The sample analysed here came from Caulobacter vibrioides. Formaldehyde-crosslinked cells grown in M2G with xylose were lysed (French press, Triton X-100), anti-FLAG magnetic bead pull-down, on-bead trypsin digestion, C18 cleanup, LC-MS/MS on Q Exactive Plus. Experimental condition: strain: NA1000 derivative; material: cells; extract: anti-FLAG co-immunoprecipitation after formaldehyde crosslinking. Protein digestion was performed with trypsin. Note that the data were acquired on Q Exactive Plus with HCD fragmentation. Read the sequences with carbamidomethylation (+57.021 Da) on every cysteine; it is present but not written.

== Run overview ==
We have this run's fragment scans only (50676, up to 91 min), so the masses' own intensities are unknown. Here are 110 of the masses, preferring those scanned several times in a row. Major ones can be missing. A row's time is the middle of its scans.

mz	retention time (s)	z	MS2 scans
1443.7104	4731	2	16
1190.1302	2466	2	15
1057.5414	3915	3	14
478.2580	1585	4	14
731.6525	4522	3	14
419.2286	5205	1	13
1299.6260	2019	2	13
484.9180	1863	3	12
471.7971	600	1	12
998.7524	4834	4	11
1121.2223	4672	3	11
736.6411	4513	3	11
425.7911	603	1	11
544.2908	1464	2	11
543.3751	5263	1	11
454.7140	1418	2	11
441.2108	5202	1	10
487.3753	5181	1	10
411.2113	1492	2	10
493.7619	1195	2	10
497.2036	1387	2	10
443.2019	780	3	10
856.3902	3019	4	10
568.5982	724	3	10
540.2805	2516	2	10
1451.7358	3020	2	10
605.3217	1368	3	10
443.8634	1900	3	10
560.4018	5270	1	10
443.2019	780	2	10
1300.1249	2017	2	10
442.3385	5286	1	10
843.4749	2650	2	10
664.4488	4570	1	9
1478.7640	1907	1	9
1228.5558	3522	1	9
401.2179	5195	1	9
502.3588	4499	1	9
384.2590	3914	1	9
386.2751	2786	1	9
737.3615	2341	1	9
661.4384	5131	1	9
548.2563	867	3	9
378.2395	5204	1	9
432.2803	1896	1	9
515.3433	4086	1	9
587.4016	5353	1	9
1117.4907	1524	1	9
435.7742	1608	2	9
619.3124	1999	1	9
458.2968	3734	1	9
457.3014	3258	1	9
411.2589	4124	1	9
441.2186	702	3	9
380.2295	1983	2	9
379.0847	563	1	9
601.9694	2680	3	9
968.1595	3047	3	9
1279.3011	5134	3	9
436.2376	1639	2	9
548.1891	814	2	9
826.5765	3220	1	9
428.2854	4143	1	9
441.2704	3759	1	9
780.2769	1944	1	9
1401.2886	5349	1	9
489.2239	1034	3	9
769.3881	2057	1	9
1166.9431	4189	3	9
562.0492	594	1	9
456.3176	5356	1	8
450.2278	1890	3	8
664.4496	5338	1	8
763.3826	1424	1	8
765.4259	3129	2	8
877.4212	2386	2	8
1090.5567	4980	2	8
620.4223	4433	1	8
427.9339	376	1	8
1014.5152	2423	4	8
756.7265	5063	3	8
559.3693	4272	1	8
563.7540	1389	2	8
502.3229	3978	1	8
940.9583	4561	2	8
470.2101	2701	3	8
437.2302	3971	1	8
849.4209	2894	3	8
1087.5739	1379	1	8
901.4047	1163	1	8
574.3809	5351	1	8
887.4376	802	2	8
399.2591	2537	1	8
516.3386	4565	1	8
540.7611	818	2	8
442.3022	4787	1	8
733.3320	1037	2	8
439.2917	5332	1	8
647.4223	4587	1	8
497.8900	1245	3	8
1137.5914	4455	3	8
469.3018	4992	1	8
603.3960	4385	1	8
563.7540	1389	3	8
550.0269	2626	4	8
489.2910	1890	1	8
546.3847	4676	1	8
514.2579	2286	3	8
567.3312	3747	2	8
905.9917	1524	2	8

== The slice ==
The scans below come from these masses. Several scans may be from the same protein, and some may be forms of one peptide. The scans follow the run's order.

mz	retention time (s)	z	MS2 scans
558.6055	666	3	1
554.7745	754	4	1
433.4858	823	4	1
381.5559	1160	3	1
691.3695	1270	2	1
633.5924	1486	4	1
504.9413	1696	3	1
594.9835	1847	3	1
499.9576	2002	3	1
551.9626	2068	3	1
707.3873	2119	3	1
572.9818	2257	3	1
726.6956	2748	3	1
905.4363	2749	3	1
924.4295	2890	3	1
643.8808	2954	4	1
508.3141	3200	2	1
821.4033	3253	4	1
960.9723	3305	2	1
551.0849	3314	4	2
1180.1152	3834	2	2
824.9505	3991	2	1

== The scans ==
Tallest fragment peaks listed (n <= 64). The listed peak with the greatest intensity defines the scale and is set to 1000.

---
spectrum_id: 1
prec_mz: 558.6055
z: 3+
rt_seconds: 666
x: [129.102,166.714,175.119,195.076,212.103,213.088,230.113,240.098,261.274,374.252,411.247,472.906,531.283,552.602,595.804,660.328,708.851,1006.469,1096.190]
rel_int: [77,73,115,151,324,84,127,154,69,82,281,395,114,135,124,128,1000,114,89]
Ion assignments:
ion	m/z
y1	175.119
internal-GPG	212.103
a2	230.113
b2-H2O	240.098
y3	411.247
y13^3	472.906
y10^2	531.283
p-H2O^3	552.602
y11^2	595.804
y12^2	660.328
y13^2	708.851
Call: QEPEEARPGPGDHVR
How sure: probable, 90%
Other possibilities: n/a

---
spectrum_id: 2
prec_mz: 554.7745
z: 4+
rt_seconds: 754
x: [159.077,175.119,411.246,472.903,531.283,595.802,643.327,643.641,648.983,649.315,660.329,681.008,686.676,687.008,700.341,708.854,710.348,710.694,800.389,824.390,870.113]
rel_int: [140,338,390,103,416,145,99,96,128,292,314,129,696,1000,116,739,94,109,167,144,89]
Compared with scan 1, this peptide measures about 542.27 Da heavier. Shared peaks include that scan's y1, y3, y10^2, y11^2, y12^2, y13^2 and y13^3.
Ion assignments:
ion	m/z
b2	159.077
y1	175.119
y3	411.246
y13^3	472.903
y10^2	531.283
y11^2	595.802
y17^3	648.983
y17^3 13C	649.315
y12^2	660.329
y18^3	686.676
y18^3 13C	687.008
y13-NH3^2	700.341
y13^2	708.854
y19^3	710.348
b7	800.389
Call: SALDRQEPEEARPGPGDHVR
How sure: probable, 90%
Other possibilities: n/a

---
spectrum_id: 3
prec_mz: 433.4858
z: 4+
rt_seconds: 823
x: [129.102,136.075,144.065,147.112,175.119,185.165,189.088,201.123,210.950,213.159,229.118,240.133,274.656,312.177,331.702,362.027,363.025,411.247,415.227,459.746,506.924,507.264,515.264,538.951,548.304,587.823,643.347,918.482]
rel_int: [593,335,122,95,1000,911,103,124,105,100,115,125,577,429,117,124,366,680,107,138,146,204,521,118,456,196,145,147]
Ion assignments:
ion	m/z
y1	175.119
a2	185.165
internal-LD-CO	201.123
b2	213.159
internal-LD	229.118
y4^2	274.656
y2	312.177
y3	411.247
y7-H2O^2	415.227
y8^2	459.746
y13^3	506.924
y9-NH3^2	515.264
y4	548.304
y10^2	587.823
y11-NH3^2	643.347
y8	918.482
Call: VLDTQKQAGELHVHR
How sure: probable, 90%
Other possibilities: n/a

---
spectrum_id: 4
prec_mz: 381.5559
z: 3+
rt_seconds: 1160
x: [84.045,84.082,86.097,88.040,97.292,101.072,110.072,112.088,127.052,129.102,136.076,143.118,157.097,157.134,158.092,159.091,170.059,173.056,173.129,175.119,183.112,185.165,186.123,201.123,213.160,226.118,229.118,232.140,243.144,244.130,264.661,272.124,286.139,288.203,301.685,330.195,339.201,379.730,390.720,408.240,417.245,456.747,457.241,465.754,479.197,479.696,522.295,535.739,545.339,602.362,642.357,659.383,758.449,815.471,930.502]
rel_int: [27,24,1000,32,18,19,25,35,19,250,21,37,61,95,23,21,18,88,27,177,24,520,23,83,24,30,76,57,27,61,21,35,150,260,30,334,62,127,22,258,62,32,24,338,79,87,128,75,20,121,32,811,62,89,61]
Ion assignments:
ion	m/z
immonium E-H2O	84.045
immonium K-NH3	84.082
immonium L/I	86.097
immonium D	88.040
immonium R-NH3	112.088
internal-GV-CO	129.102
internal-GV	157.097
y1-NH3	158.092
internal-DG	173.056
y1	175.119
a2	185.165
internal-GK	186.123
internal-LD-CO	201.123
b2	213.160
internal-LD	229.118
internal-GGK	243.144
y4-NH3^2	264.661
internal-DGV	272.124
internal-LDG	286.139
y2	288.203
y5^2	301.685
y6^2	330.195
y7^2	379.730
y8^2	408.240
y3	417.245
y9-H2O^2	456.747
y9-NH3^2	457.241
y9^2	465.754
y10^2	522.295
y4	545.339
y5	602.362
y6-NH3	642.357
y6	659.383
y7	758.449
y8	815.471
y9	930.502
Call: VLDGVGGKELR
How sure: secure, 99%
Other possibilities: n/a

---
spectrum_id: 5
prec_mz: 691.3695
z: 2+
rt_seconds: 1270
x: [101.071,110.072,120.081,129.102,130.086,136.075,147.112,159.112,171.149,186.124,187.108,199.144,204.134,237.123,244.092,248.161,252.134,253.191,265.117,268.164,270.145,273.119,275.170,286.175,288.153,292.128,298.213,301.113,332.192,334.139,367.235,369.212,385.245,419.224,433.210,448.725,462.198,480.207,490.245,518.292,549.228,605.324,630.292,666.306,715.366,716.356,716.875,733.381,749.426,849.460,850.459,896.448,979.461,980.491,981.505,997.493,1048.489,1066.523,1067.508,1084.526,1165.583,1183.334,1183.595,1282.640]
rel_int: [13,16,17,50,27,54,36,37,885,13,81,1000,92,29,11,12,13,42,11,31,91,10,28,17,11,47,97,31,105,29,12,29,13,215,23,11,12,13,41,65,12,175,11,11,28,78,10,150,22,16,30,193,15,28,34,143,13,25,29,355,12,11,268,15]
Ion assignments:
ion	m/z
immonium Q	101.071
y1-H2O	129.102
y1-NH3	130.086
immonium Y	136.075
y1	147.112
a2	171.149
y2-H2O	186.124
y2-NH3	187.108
b2	199.144
y2	204.134
internal-TY-CO	237.123
internal-TY	265.117
internal-VVS-H2O	268.164
internal-VST-H2O	270.145
internal-SGAG	273.119
y3	275.170
internal-VVS	286.175
internal-VST	288.153
internal-YQ	292.128
b3	298.213
y4	332.192
b4-H2O	367.235
b4	385.245
y5	419.224
y9^2	448.725
internal-STYQ	480.207
y10-H2O^2	490.245
y6	518.292
y7	605.324
y8-H2O	715.366
y8-NH3	716.356
y8	733.381
y9	896.448
y10	997.493
y11-H2O	1066.523
y11-NH3	1067.508
y11	1084.526
y12-H2O	1165.583
y12	1183.595
Call: VVVSTYQSVSGAGK
How sure: secure, 99%
Other possibilities: n/a

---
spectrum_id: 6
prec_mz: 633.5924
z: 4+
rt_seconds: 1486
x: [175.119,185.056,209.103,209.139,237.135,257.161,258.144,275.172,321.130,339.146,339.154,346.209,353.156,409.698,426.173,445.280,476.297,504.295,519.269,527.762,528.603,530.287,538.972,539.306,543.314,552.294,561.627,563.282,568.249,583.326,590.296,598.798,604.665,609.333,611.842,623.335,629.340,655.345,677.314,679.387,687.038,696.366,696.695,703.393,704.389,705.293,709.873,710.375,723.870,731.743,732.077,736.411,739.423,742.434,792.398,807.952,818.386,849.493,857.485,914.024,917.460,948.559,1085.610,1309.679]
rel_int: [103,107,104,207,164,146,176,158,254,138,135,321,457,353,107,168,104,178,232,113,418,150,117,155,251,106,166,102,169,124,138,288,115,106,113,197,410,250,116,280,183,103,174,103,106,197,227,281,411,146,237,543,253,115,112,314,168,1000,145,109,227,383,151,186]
Ion assignments:
ion	m/z
b2-NH3	185.056
internal-AH	209.103
internal-VH-CO	209.139
internal-VH	237.135
y2-H2O	257.161
y2-NH3	258.144
y2	275.172
b3-H2O	321.130
b3	339.146
y3	346.209
b7^2	353.156
b8^2	409.698
b4	426.173
y4	445.280
b10^2	527.762
b15^3	528.603
y15^3	538.972
y15^3 13C	539.306
y10^2	543.314
b16^3	561.627
b11^2	563.282
b6	568.249
y22^4	583.326
b12^2	598.798
y11^2	611.842
p-NH3^4	629.340
b13^2	655.345
y6	679.387
b20^3	696.366
b20^3 13C	696.695
b14^2	723.870
y21^3	731.743
y21^3 13C	732.077
y7	736.411
y14^2	739.423
b15^2	792.398
y15^2	807.952
b8	818.386
y8	849.493
y16^2	857.485
y17^2	914.024
b9	917.460
y9	948.559
y10	1085.610
b13	1309.679
Call: SNHSAAHLVHAALHHVLGPHVAQK
How sure: secure, 99%
Other possibilities: n/a

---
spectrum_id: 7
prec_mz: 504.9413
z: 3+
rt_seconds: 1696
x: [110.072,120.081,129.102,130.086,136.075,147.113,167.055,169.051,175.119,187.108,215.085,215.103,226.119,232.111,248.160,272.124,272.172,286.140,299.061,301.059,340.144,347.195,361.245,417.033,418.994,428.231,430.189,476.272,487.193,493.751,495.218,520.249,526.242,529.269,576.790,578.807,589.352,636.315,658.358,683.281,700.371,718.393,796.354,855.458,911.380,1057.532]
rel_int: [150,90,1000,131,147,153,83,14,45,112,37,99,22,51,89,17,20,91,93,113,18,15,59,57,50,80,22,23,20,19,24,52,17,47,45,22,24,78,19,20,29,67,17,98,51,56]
Ion assignments:
ion	m/z
immonium H	110.072
y1-H2O	129.102
y1-NH3	130.086
y1	147.113
y2	248.160
internal-DVA	286.140
internal-AMH	340.144
y3	361.245
y7^2	428.231
y4	476.272
y8^2	493.751
internal-HELD	495.218
y9^2	529.269
b10^2	576.790
y10^2	578.807
y5	589.352
y11^2	636.315
b6	658.358
y12^2	700.371
y6	718.393
y7	855.458
y9	1057.532
Call: LKDVAMHELDLTK
How sure: secure, 99%
Other possibilities: n/a

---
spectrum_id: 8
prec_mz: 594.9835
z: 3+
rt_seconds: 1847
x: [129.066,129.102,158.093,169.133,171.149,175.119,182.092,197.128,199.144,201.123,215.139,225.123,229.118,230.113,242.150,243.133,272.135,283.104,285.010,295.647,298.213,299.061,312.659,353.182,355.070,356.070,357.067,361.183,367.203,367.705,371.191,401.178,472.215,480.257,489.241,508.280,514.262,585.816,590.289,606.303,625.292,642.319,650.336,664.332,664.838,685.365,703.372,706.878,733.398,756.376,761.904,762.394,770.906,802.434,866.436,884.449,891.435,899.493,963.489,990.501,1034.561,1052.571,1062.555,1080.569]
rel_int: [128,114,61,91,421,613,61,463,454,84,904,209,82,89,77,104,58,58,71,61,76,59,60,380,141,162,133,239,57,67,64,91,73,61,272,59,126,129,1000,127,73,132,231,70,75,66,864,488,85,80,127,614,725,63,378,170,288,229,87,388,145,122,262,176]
Ion assignments:
ion	m/z
y1-NH3	158.093
internal-PV-CO	169.133
y1	175.119
internal-PV	197.128
a2	215.139
b2-H2O	225.123
internal-TQ	230.113
internal-IQ	242.150
b2	243.133
y2-H2O	272.135
y5^2	295.647
b3-H2O	353.182
y3	361.183
b3	371.191
internal-ERD	401.178
y4-NH3	472.215
y4	489.241
internal-LERD	514.262
y10^2	585.816
y5	590.289
y11^2	650.336
y6-H2O	685.365
y6	703.372
y12^2	706.878
y13-H2O^2	761.904
y13-NH3^2	762.394
y13^2	770.906
y7	802.434
b7-H2O	866.436
b7	884.449
y8	899.493
b8-H2O	963.489
a9	1052.571
b9-H2O	1062.555
b9	1080.569
Call: EIQLERDPVITQADR
How sure: favoured, 75%
Other possibilities: n/a

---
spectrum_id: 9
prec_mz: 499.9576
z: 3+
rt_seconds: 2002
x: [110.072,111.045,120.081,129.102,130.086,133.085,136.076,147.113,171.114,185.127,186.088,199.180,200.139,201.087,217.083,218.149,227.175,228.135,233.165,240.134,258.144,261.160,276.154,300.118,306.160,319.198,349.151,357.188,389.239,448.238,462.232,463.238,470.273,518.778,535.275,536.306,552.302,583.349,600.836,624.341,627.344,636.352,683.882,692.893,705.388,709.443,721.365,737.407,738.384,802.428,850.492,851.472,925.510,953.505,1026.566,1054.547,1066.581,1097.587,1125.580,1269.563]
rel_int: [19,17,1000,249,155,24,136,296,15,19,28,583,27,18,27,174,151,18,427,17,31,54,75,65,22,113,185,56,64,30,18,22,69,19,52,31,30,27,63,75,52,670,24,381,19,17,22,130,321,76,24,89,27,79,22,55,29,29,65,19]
Ion assignments:
ion	m/z
y1-H2O	129.102
y1-NH3	130.086
y1	147.113
internal-GI	171.114
internal-LA	185.127
a2	199.180
y2-H2O	200.139
internal-AE	201.087
internal-SE	217.083
y2	218.149
b2	227.175
internal-GIS-H2O	240.134
internal-GIS	258.144
y3	319.198
internal-AER	357.188
y4	448.238
internal-LAER	470.273
y5	535.275
y10^2	536.306
b5	583.349
y11^2	600.836
y12-H2O^2	627.344
y12^2	636.352
y13-H2O^2	683.882
y13^2	692.893
y7	705.388
y8	802.428
Call: ILAERLPGISETAK
How sure: secure, 99%
Other possibilities: n/a

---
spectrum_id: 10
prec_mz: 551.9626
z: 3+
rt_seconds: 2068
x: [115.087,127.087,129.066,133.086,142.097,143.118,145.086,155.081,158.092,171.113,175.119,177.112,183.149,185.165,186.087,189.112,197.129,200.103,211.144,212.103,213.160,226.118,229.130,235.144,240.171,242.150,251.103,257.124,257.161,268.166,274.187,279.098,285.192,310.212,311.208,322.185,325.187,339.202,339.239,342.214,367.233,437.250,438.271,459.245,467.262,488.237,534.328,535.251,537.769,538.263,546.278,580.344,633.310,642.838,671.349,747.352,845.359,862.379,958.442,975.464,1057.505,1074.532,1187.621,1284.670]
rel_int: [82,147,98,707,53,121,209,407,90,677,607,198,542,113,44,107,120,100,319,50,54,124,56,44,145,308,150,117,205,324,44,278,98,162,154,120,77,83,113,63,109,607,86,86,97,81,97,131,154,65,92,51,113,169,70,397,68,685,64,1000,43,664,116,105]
Ion assignments:
ion	m/z
internal-GP-CO	127.087
internal-GA	129.066
a2	143.118
internal-GP	155.081
y1-NH3	158.092
b2	171.113
y1	175.119
internal-PI-CO	183.149
internal-IV-CO	185.165
internal-GAA	200.103
internal-PI	211.144
internal-IV	213.160
internal-AGP	226.118
b3	242.150
internal-GAAG	257.124
internal-GPI	268.166
internal-PIV	310.212
y2	322.185
internal-AGPI	339.202
internal-GPIV	367.233
y3	459.245
b6	467.262
y8^2	488.237
y9^2	537.769
y4	546.278
b7	580.344
y5	633.310
y11^2	642.838
y12^2	671.349
y6	747.352
y7-NH3	845.359
y7	862.379
y8-NH3	958.442
y8	975.464
y9-NH3	1057.505
y9	1074.532
y10	1187.621
y11	1284.670
Call: IGAAGPIVIDNSSHFR
How sure: secure, 99%
Other possibilities: n/a

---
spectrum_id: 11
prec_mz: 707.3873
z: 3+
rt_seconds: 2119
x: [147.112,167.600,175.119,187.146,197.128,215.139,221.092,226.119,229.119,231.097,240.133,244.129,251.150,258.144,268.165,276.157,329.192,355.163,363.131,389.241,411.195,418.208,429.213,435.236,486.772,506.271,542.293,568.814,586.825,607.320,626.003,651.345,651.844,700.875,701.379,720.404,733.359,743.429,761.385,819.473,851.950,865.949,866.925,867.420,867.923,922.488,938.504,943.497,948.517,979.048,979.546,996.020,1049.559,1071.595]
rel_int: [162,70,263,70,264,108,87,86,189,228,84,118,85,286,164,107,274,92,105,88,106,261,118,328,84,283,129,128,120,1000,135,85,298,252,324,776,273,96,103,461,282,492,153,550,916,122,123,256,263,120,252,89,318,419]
Ion assignments:
ion	m/z
y1	175.119
internal-IT-CO	187.146
internal-IT-H2O	197.128
internal-IT	215.139
b2	221.092
internal-EV	229.119
internal-TE	231.097
y3-NH3	418.208
y3	435.236
y4	506.271
b10^2	586.825
y5	607.320
b11^2	651.345
b12^2	700.875
p-H2O^3	701.379
y6	720.404
b6	733.359
y7	819.473
b8	943.497
y8	948.517
y17^2	979.048
y17^2 13C	979.546
y9	1049.559
b9	1071.595
Call: YGDQLRPLKTEVITAPYR
How sure: secure, 99%
Other possibilities: n/a

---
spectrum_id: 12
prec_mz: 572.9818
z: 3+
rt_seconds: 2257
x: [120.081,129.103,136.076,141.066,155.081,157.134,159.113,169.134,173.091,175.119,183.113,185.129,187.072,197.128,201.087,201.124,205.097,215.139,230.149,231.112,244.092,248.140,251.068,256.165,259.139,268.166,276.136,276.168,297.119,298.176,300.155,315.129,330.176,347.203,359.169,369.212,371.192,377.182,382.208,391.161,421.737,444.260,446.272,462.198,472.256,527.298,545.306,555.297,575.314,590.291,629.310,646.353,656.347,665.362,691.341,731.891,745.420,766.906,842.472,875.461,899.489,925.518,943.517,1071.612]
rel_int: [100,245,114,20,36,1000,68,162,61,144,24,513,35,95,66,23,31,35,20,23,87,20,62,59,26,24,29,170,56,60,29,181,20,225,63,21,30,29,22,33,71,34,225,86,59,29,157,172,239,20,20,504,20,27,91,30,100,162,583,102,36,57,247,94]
Ion assignments:
ion	m/z
immonium F	120.081
internal-AT-H2O	155.081
a2	157.134
internal-PV-CO	169.134
internal-AT	173.091
y1	175.119
b2	185.129
internal-AD	187.072
internal-PV	197.128
internal-AE	201.087
internal-KT	230.149
internal-DQ	244.092
internal-QF-CO	248.140
b3	256.165
y2-NH3	259.139
internal-PVA	268.166
internal-QF	276.136
y2	276.168
internal-TPV	298.176
internal-LAD	300.155
internal-ADQ	315.129
y3-NH3	330.176
y3	347.203
internal-TPVA	369.212
b4	371.192
internal-DQF	391.161
y8^2	421.737
y4	446.272
internal-ADQF	462.198
y9^2	472.256
y5	575.314
y6	646.353
y12-NH3^2	665.362
y7	745.420
y14^2	766.906
y8	842.472
b8	875.461
y9-H2O	925.518
y9	943.517
y10	1071.612
Call: ALADQFKTPVAEVATR
How sure: secure, 99%
Other possibilities: n/a

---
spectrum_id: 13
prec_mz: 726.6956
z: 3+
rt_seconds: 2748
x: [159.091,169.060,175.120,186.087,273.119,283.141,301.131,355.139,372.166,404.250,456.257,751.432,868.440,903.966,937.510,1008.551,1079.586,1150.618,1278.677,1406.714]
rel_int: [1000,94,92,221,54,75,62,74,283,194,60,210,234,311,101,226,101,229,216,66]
Ion assignments:
ion	m/z
immonium W	159.091
b2-NH3	169.060
b2	186.087
internal-SGQ	273.119
internal-NW	301.131
b3-NH3	355.139
b3	372.166
y3	404.250
y6	751.432
y17^2	868.440
y18^2	903.966
y7	937.510
y8	1008.551
y9	1079.586
y10	1150.618
y12	1278.677
Call: ANWAGSGQQGAAAAWFSIKEK
How sure: secure, 99%
Other possibilities: n/a

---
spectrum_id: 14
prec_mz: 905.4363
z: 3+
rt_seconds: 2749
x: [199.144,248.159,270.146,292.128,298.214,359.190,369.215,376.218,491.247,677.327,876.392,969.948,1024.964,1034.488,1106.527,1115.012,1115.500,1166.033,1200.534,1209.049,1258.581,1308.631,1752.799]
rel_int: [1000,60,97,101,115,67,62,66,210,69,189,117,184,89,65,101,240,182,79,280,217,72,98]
Against scan 5, the neutral mass is about 1332.56 Da heavier. Recurring here: that scan's b2 and b3. Shifted by that mass, divided by the ion's charge: that scan's y9^2 to 1115.012 (y20^2 here).
Ion assignments:
ion	m/z
b2	199.144
y2	248.159
internal-YQ	292.128
b3	298.214
y3-NH3	359.190
y3	376.218
y4	491.247
y5	677.327
y16^2	876.392
y19-NH3^2	1024.964
y8	1034.488
y20^2	1115.012
y22-NH3^2	1200.534
y22^2	1209.049
y23^2	1258.581
Call: VVVSTYQSVSGAGKEGMDELWDQTK
How sure: probable, 90%
Other possibilities: n/a

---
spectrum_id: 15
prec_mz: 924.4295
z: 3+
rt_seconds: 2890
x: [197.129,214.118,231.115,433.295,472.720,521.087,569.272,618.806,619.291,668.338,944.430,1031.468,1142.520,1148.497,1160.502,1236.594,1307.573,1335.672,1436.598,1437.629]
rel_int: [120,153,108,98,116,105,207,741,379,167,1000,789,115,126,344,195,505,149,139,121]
Ion assignments:
ion	m/z
b2	197.129
internal-VN	214.118
internal-VM	231.115
y8^2	472.720
b12^2	618.806
b13^2	668.338
y8	944.430
y9	1031.468
y10	1160.502
b12	1236.594
y11	1307.573
b13	1335.672
y12	1436.598
Call: VPVMVGHSESVNVEFESPLDEDEAR
How sure: probable, 90%
Other possibilities: n/a

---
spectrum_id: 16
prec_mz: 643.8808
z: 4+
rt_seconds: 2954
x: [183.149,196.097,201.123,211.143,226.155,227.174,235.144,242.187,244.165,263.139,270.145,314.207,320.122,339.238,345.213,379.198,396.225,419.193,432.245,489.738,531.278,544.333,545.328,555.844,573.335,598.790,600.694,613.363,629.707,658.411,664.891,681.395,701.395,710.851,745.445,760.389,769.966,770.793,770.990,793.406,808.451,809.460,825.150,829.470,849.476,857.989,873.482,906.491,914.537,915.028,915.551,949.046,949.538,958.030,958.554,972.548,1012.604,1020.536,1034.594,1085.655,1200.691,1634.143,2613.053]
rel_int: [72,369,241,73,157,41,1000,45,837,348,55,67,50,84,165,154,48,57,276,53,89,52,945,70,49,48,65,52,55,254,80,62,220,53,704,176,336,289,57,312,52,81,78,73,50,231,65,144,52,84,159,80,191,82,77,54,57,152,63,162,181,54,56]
Ion assignments:
ion	m/z
internal-PI-CO	183.149
internal-SI	201.123
internal-PI	211.143
y2-H2O	226.155
internal-IL	227.174
a2	235.144
internal-IK	242.187
y2	244.165
b2	263.139
internal-ISI	314.207
internal-LKP	339.238
y3	345.213
b4-H2O	419.193
y4	432.245
y5	545.328
y6	658.411
y13^2	664.891
y7	745.445
y15^2	769.966
y22^3	770.793
b7	793.406
b23^3	809.460
y23^3	825.150
b15^2	829.470
b16-NH3^2	849.476
b16^2	857.989
b8	906.491
b17^2	914.537
y9	915.551
b18-H2O^2	949.046
b18-NH3^2	949.538
b9	1034.594
y11	1085.655
y12	1200.691
Call: VYSSIKDLKPIKN(+0.98)GLGISILSTPK
How sure: secure, 99%
Other possibilities: n/a

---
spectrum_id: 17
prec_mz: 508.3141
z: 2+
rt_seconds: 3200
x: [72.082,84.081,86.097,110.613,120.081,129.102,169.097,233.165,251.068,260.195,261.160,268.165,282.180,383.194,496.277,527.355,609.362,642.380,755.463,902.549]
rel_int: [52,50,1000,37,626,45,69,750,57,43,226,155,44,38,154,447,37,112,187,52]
Ion assignments:
ion	m/z
immonium V	72.082
immonium K-NH3	84.081
immonium L/I	86.097
immonium F	120.081
y1-H2O	129.102
internal-PA	169.097
a2	233.165
y2	260.195
b2	261.160
internal-PAV	268.165
internal-DPAV	383.194
y5	527.355
y6	642.380
y7	755.463
y8	902.549
Call: LFIDPAVLK
How sure: secure, 99%
Other possibilities: n/a

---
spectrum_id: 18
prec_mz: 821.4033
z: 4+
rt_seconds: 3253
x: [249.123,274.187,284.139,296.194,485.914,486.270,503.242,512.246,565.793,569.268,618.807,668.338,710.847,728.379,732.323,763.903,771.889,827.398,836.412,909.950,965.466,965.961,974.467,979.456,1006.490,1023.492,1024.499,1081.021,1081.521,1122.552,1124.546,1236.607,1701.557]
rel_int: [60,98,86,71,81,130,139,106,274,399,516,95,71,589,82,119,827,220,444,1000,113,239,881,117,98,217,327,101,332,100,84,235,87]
Compared with scan 15, this peptide measures about 511.32 Da heavier. Recurring here: that scan's b12, b12^2 and b13^2. Shifted by that mass, divided by the ion's charge: that scan's y8^2 to 728.379 (y12^2 here).
Ion assignments:
ion	m/z
b3	296.194
y12^3	485.914
b10-H2O^2	503.242
b10^2	512.246
y9^2	565.793
b12^2	618.807
b13^2	668.338
y12^2	728.379
y13^2	771.889
y14-H2O^2	827.398
y14^2	836.412
y15^2	909.950
y16-H2O^2	965.466
y16-NH3^2	965.961
y16^2	974.467
b10	1023.492
y18^2	1081.021
b11	1122.552
b12	1236.607
Call: VPVMVGHSESVNVEFESPLDEDEAREILR
How sure: probable, 90%
Other possibilities: n/a

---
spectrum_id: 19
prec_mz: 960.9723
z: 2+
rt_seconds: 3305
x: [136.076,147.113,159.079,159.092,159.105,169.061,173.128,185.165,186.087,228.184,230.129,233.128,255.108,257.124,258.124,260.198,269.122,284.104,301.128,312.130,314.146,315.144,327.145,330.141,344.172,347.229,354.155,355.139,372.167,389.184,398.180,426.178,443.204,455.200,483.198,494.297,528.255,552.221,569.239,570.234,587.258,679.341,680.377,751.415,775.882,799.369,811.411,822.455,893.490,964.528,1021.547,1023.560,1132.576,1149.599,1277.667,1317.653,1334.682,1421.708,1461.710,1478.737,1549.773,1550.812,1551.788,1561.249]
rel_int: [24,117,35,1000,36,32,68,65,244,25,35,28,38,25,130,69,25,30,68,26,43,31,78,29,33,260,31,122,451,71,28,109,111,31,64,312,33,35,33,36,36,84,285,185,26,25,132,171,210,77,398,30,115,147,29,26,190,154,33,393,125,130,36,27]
Relative to scan 13, this peptide measures about 257.13 Da lighter. Recurring here: scan 13's b2 and b3. Shifted by that mass: that scan's y3 to 147.113 (y1 here), y6 to 494.297 (y4 here), y7 to 680.377 (y5 here), y8 to 751.415 (y6 here), y9 to 822.455 (y7 here).
Ion assignments:
ion	m/z
y1	147.113
immonium W	159.092
b2-NH3	169.061
b2	186.087
internal-WA-CO	230.129
internal-QQ	257.124
internal-WA	258.124
y2	260.198
internal-NW	301.128
internal-GQQ	314.146
internal-WAG	315.144
internal-GSGQ	330.141
a3	344.172
y3	347.229
b3-H2O	354.155
b3-NH3	355.139
b3	372.167
b4-NH3	426.178
b4	443.204
b5-NH3	483.198
y4	494.297
b6-H2O	569.239
b6-NH3	570.234
b6	587.258
y5	680.377
y6	751.415
y7	822.455
y8	893.490
y9	964.528
y10	1021.547
y11-NH3	1132.576
y11	1149.599
y12	1277.667
y13-NH3	1317.653
y13	1334.682
y14	1421.708
y15-NH3	1461.710
y15	1478.737
y16	1549.773
Call: ANWAGSGQQGAAAAWFSIK
How sure: secure, 99%
Other possibilities: n/a

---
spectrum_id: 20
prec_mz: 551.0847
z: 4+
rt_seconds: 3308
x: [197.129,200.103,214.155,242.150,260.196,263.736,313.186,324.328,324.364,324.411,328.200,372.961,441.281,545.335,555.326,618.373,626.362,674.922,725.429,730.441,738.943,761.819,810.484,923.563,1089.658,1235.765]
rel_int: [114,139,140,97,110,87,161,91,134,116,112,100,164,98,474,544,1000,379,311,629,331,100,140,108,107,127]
Ion assignments:
ion	m/z
internal-AQ	200.103
internal-QI-CO	214.155
internal-QI	242.150
y2	260.196
internal-QIA	313.186
b4	328.200
b5	441.281
b6	555.326
y11^2	618.373
b7	626.362
y12^2	674.922
b8	725.429
y13-NH3^2	730.441
y13^2	738.943
y7	810.484
y8	923.563
y11	1235.765
Call: KGAALNAVQIAQLLHDKGLLK
How sure: secure, 99%
Other possibilities: n/a

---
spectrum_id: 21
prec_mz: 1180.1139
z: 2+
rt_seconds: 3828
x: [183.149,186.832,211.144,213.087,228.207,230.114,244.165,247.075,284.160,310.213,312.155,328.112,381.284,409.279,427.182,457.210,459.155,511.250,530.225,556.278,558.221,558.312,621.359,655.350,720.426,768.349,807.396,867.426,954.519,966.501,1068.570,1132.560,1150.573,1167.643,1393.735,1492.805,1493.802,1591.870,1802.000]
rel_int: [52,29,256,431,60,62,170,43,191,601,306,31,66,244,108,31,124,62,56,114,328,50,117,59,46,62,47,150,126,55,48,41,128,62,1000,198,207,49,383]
Ion assignments:
ion	m/z
internal-PL-CO	183.149
internal-PL	211.144
internal-DP	213.087
y2	244.165
b2	247.075
internal-VPL	310.213
internal-PDV	312.155
internal-DPD	328.112
internal-VPLV	409.279
internal-DPDV	427.182
b4	459.155
internal-PEAVN	511.250
a5	530.225
b5	558.221
internal-PDVPLV	621.359
b7	768.349
b8	867.426
y9	954.519
b9	966.501
y10	1068.570
y11	1167.643
y13	1393.735
y14	1492.805
y14 13C	1493.802
y15	1591.870
y17	1802.000
Call: MDPDVPLVVPEVNPEAVNSIPK
How sure: probable, 90%
Other possibilities: n/a

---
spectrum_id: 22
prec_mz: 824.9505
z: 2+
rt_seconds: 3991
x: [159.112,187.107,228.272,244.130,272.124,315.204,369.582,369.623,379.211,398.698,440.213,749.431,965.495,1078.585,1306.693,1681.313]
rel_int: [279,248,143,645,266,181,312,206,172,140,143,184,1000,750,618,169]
Ion assignments:
ion	m/z
a2	159.112
b2	187.107
b3	244.130
internal-GVD	272.124
y3	379.211
b5-H2O	440.213
y7	749.431
y9	965.495
y10	1078.585
y12	1306.693
Call: SVGVDLLSETGIVGFR
How sure: probable, 90%
Other possibilities: n/a

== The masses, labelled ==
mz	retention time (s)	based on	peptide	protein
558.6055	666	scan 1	QEPEEARPGPGDHVR	hfsA
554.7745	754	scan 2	SALDRQEPEEARPGPGDHVR	hfsA
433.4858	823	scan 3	VLDTQKQAGELHVHR	alaS
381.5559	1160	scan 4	VLDGVGGKELR	alaS
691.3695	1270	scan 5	VVVSTYQSVSGAGK	asd
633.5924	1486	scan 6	SNHSAAHLVHAALHHVLGPHVAQK	alaS
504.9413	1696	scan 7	LKDVAMHELDLTK	2'-deoxycytidine 5'-triphosphate deaminase (A0A0H3C8S3)
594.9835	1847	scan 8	EIQLERDPVITQADR (uncertain)	-
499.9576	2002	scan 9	ILAERLPGISETAK	Succinate dehydrogenase flavoprotein subunit (A0A0H3CCQ9)
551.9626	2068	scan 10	IGAAGPIVIDNSSHFR	asd
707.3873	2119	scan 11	YGDQLRPLKTEVITAPYR	Chitooligosaccharide deacetylase (A0A0H3C7H9)
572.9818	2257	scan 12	ALADQFKTPVAEVATR	alaS
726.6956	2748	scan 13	ANWAGSGQQGAAAAWFSIKEK	alaS
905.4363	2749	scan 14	VVVSTYQSVSGAGKEGMDELWDQTK	asd
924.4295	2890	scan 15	VPVMVGHSESVNVEFESPLDEDEAR	asd
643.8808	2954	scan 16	VYSSIKDLKPIKN(+0.98)GLGISILSTPK	rpsH
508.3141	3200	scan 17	LFIDPAVLK	Chitooligosaccharide deacetylase (A0A0H3C7H9)
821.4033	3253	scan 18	VPVMVGHSESVNVEFESPLDEDEAREILR	asd
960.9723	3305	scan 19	ANWAGSGQQGAAAAWFSIK	alaS
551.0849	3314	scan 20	KGAALNAVQIAQLLHDKGLLK	asd
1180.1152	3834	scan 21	MDPDVPLVVPEVNPEAVNSIPK	asd
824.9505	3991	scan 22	SVGVDLLSETGIVGFR	2'-deoxycytidine 5'-triphosphate deaminase (A0A0H3C8S3)

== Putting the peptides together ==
- Scans 1 and 2: 2 peptides of Holdfast synthesis protein HfsA (hfsA, A0A0H3CCB5). These scans cover residues 442-461 of its 512 residues.
- Scans 3, 4, 6, 12, 13 and 19: 6 peptides of Alanine--tRNA ligase (alaS, Q9A5C1). These scans cover residues 431-451, 520-534, 561-584, 723-738 and 783-793 of its 880 residues.
- Scans 5, 10, 14, 15, 18, 20 and 21: 7 peptides of Aspartate-semialdehyde dehydrogenase (asd, A0A0H3C356). These scans cover residues 84-121, 150-174, 235-263 and 317-337 of its 342 residues.
- Scans 7 and 22: 2 peptides of 2'-deoxycytidine 5'-triphosphate deaminase (CCNA_02320, A0A0H3C8S3). These scans cover residues 67-79 and 177-192 of its 341 residues.
- Scans 11 and 17: 2 peptides of Chitooligosaccharide deacetylase (CCNA_01180, A0A0H3C7H9). These scans cover residues 100-108 and 288-305 of its 725 residues.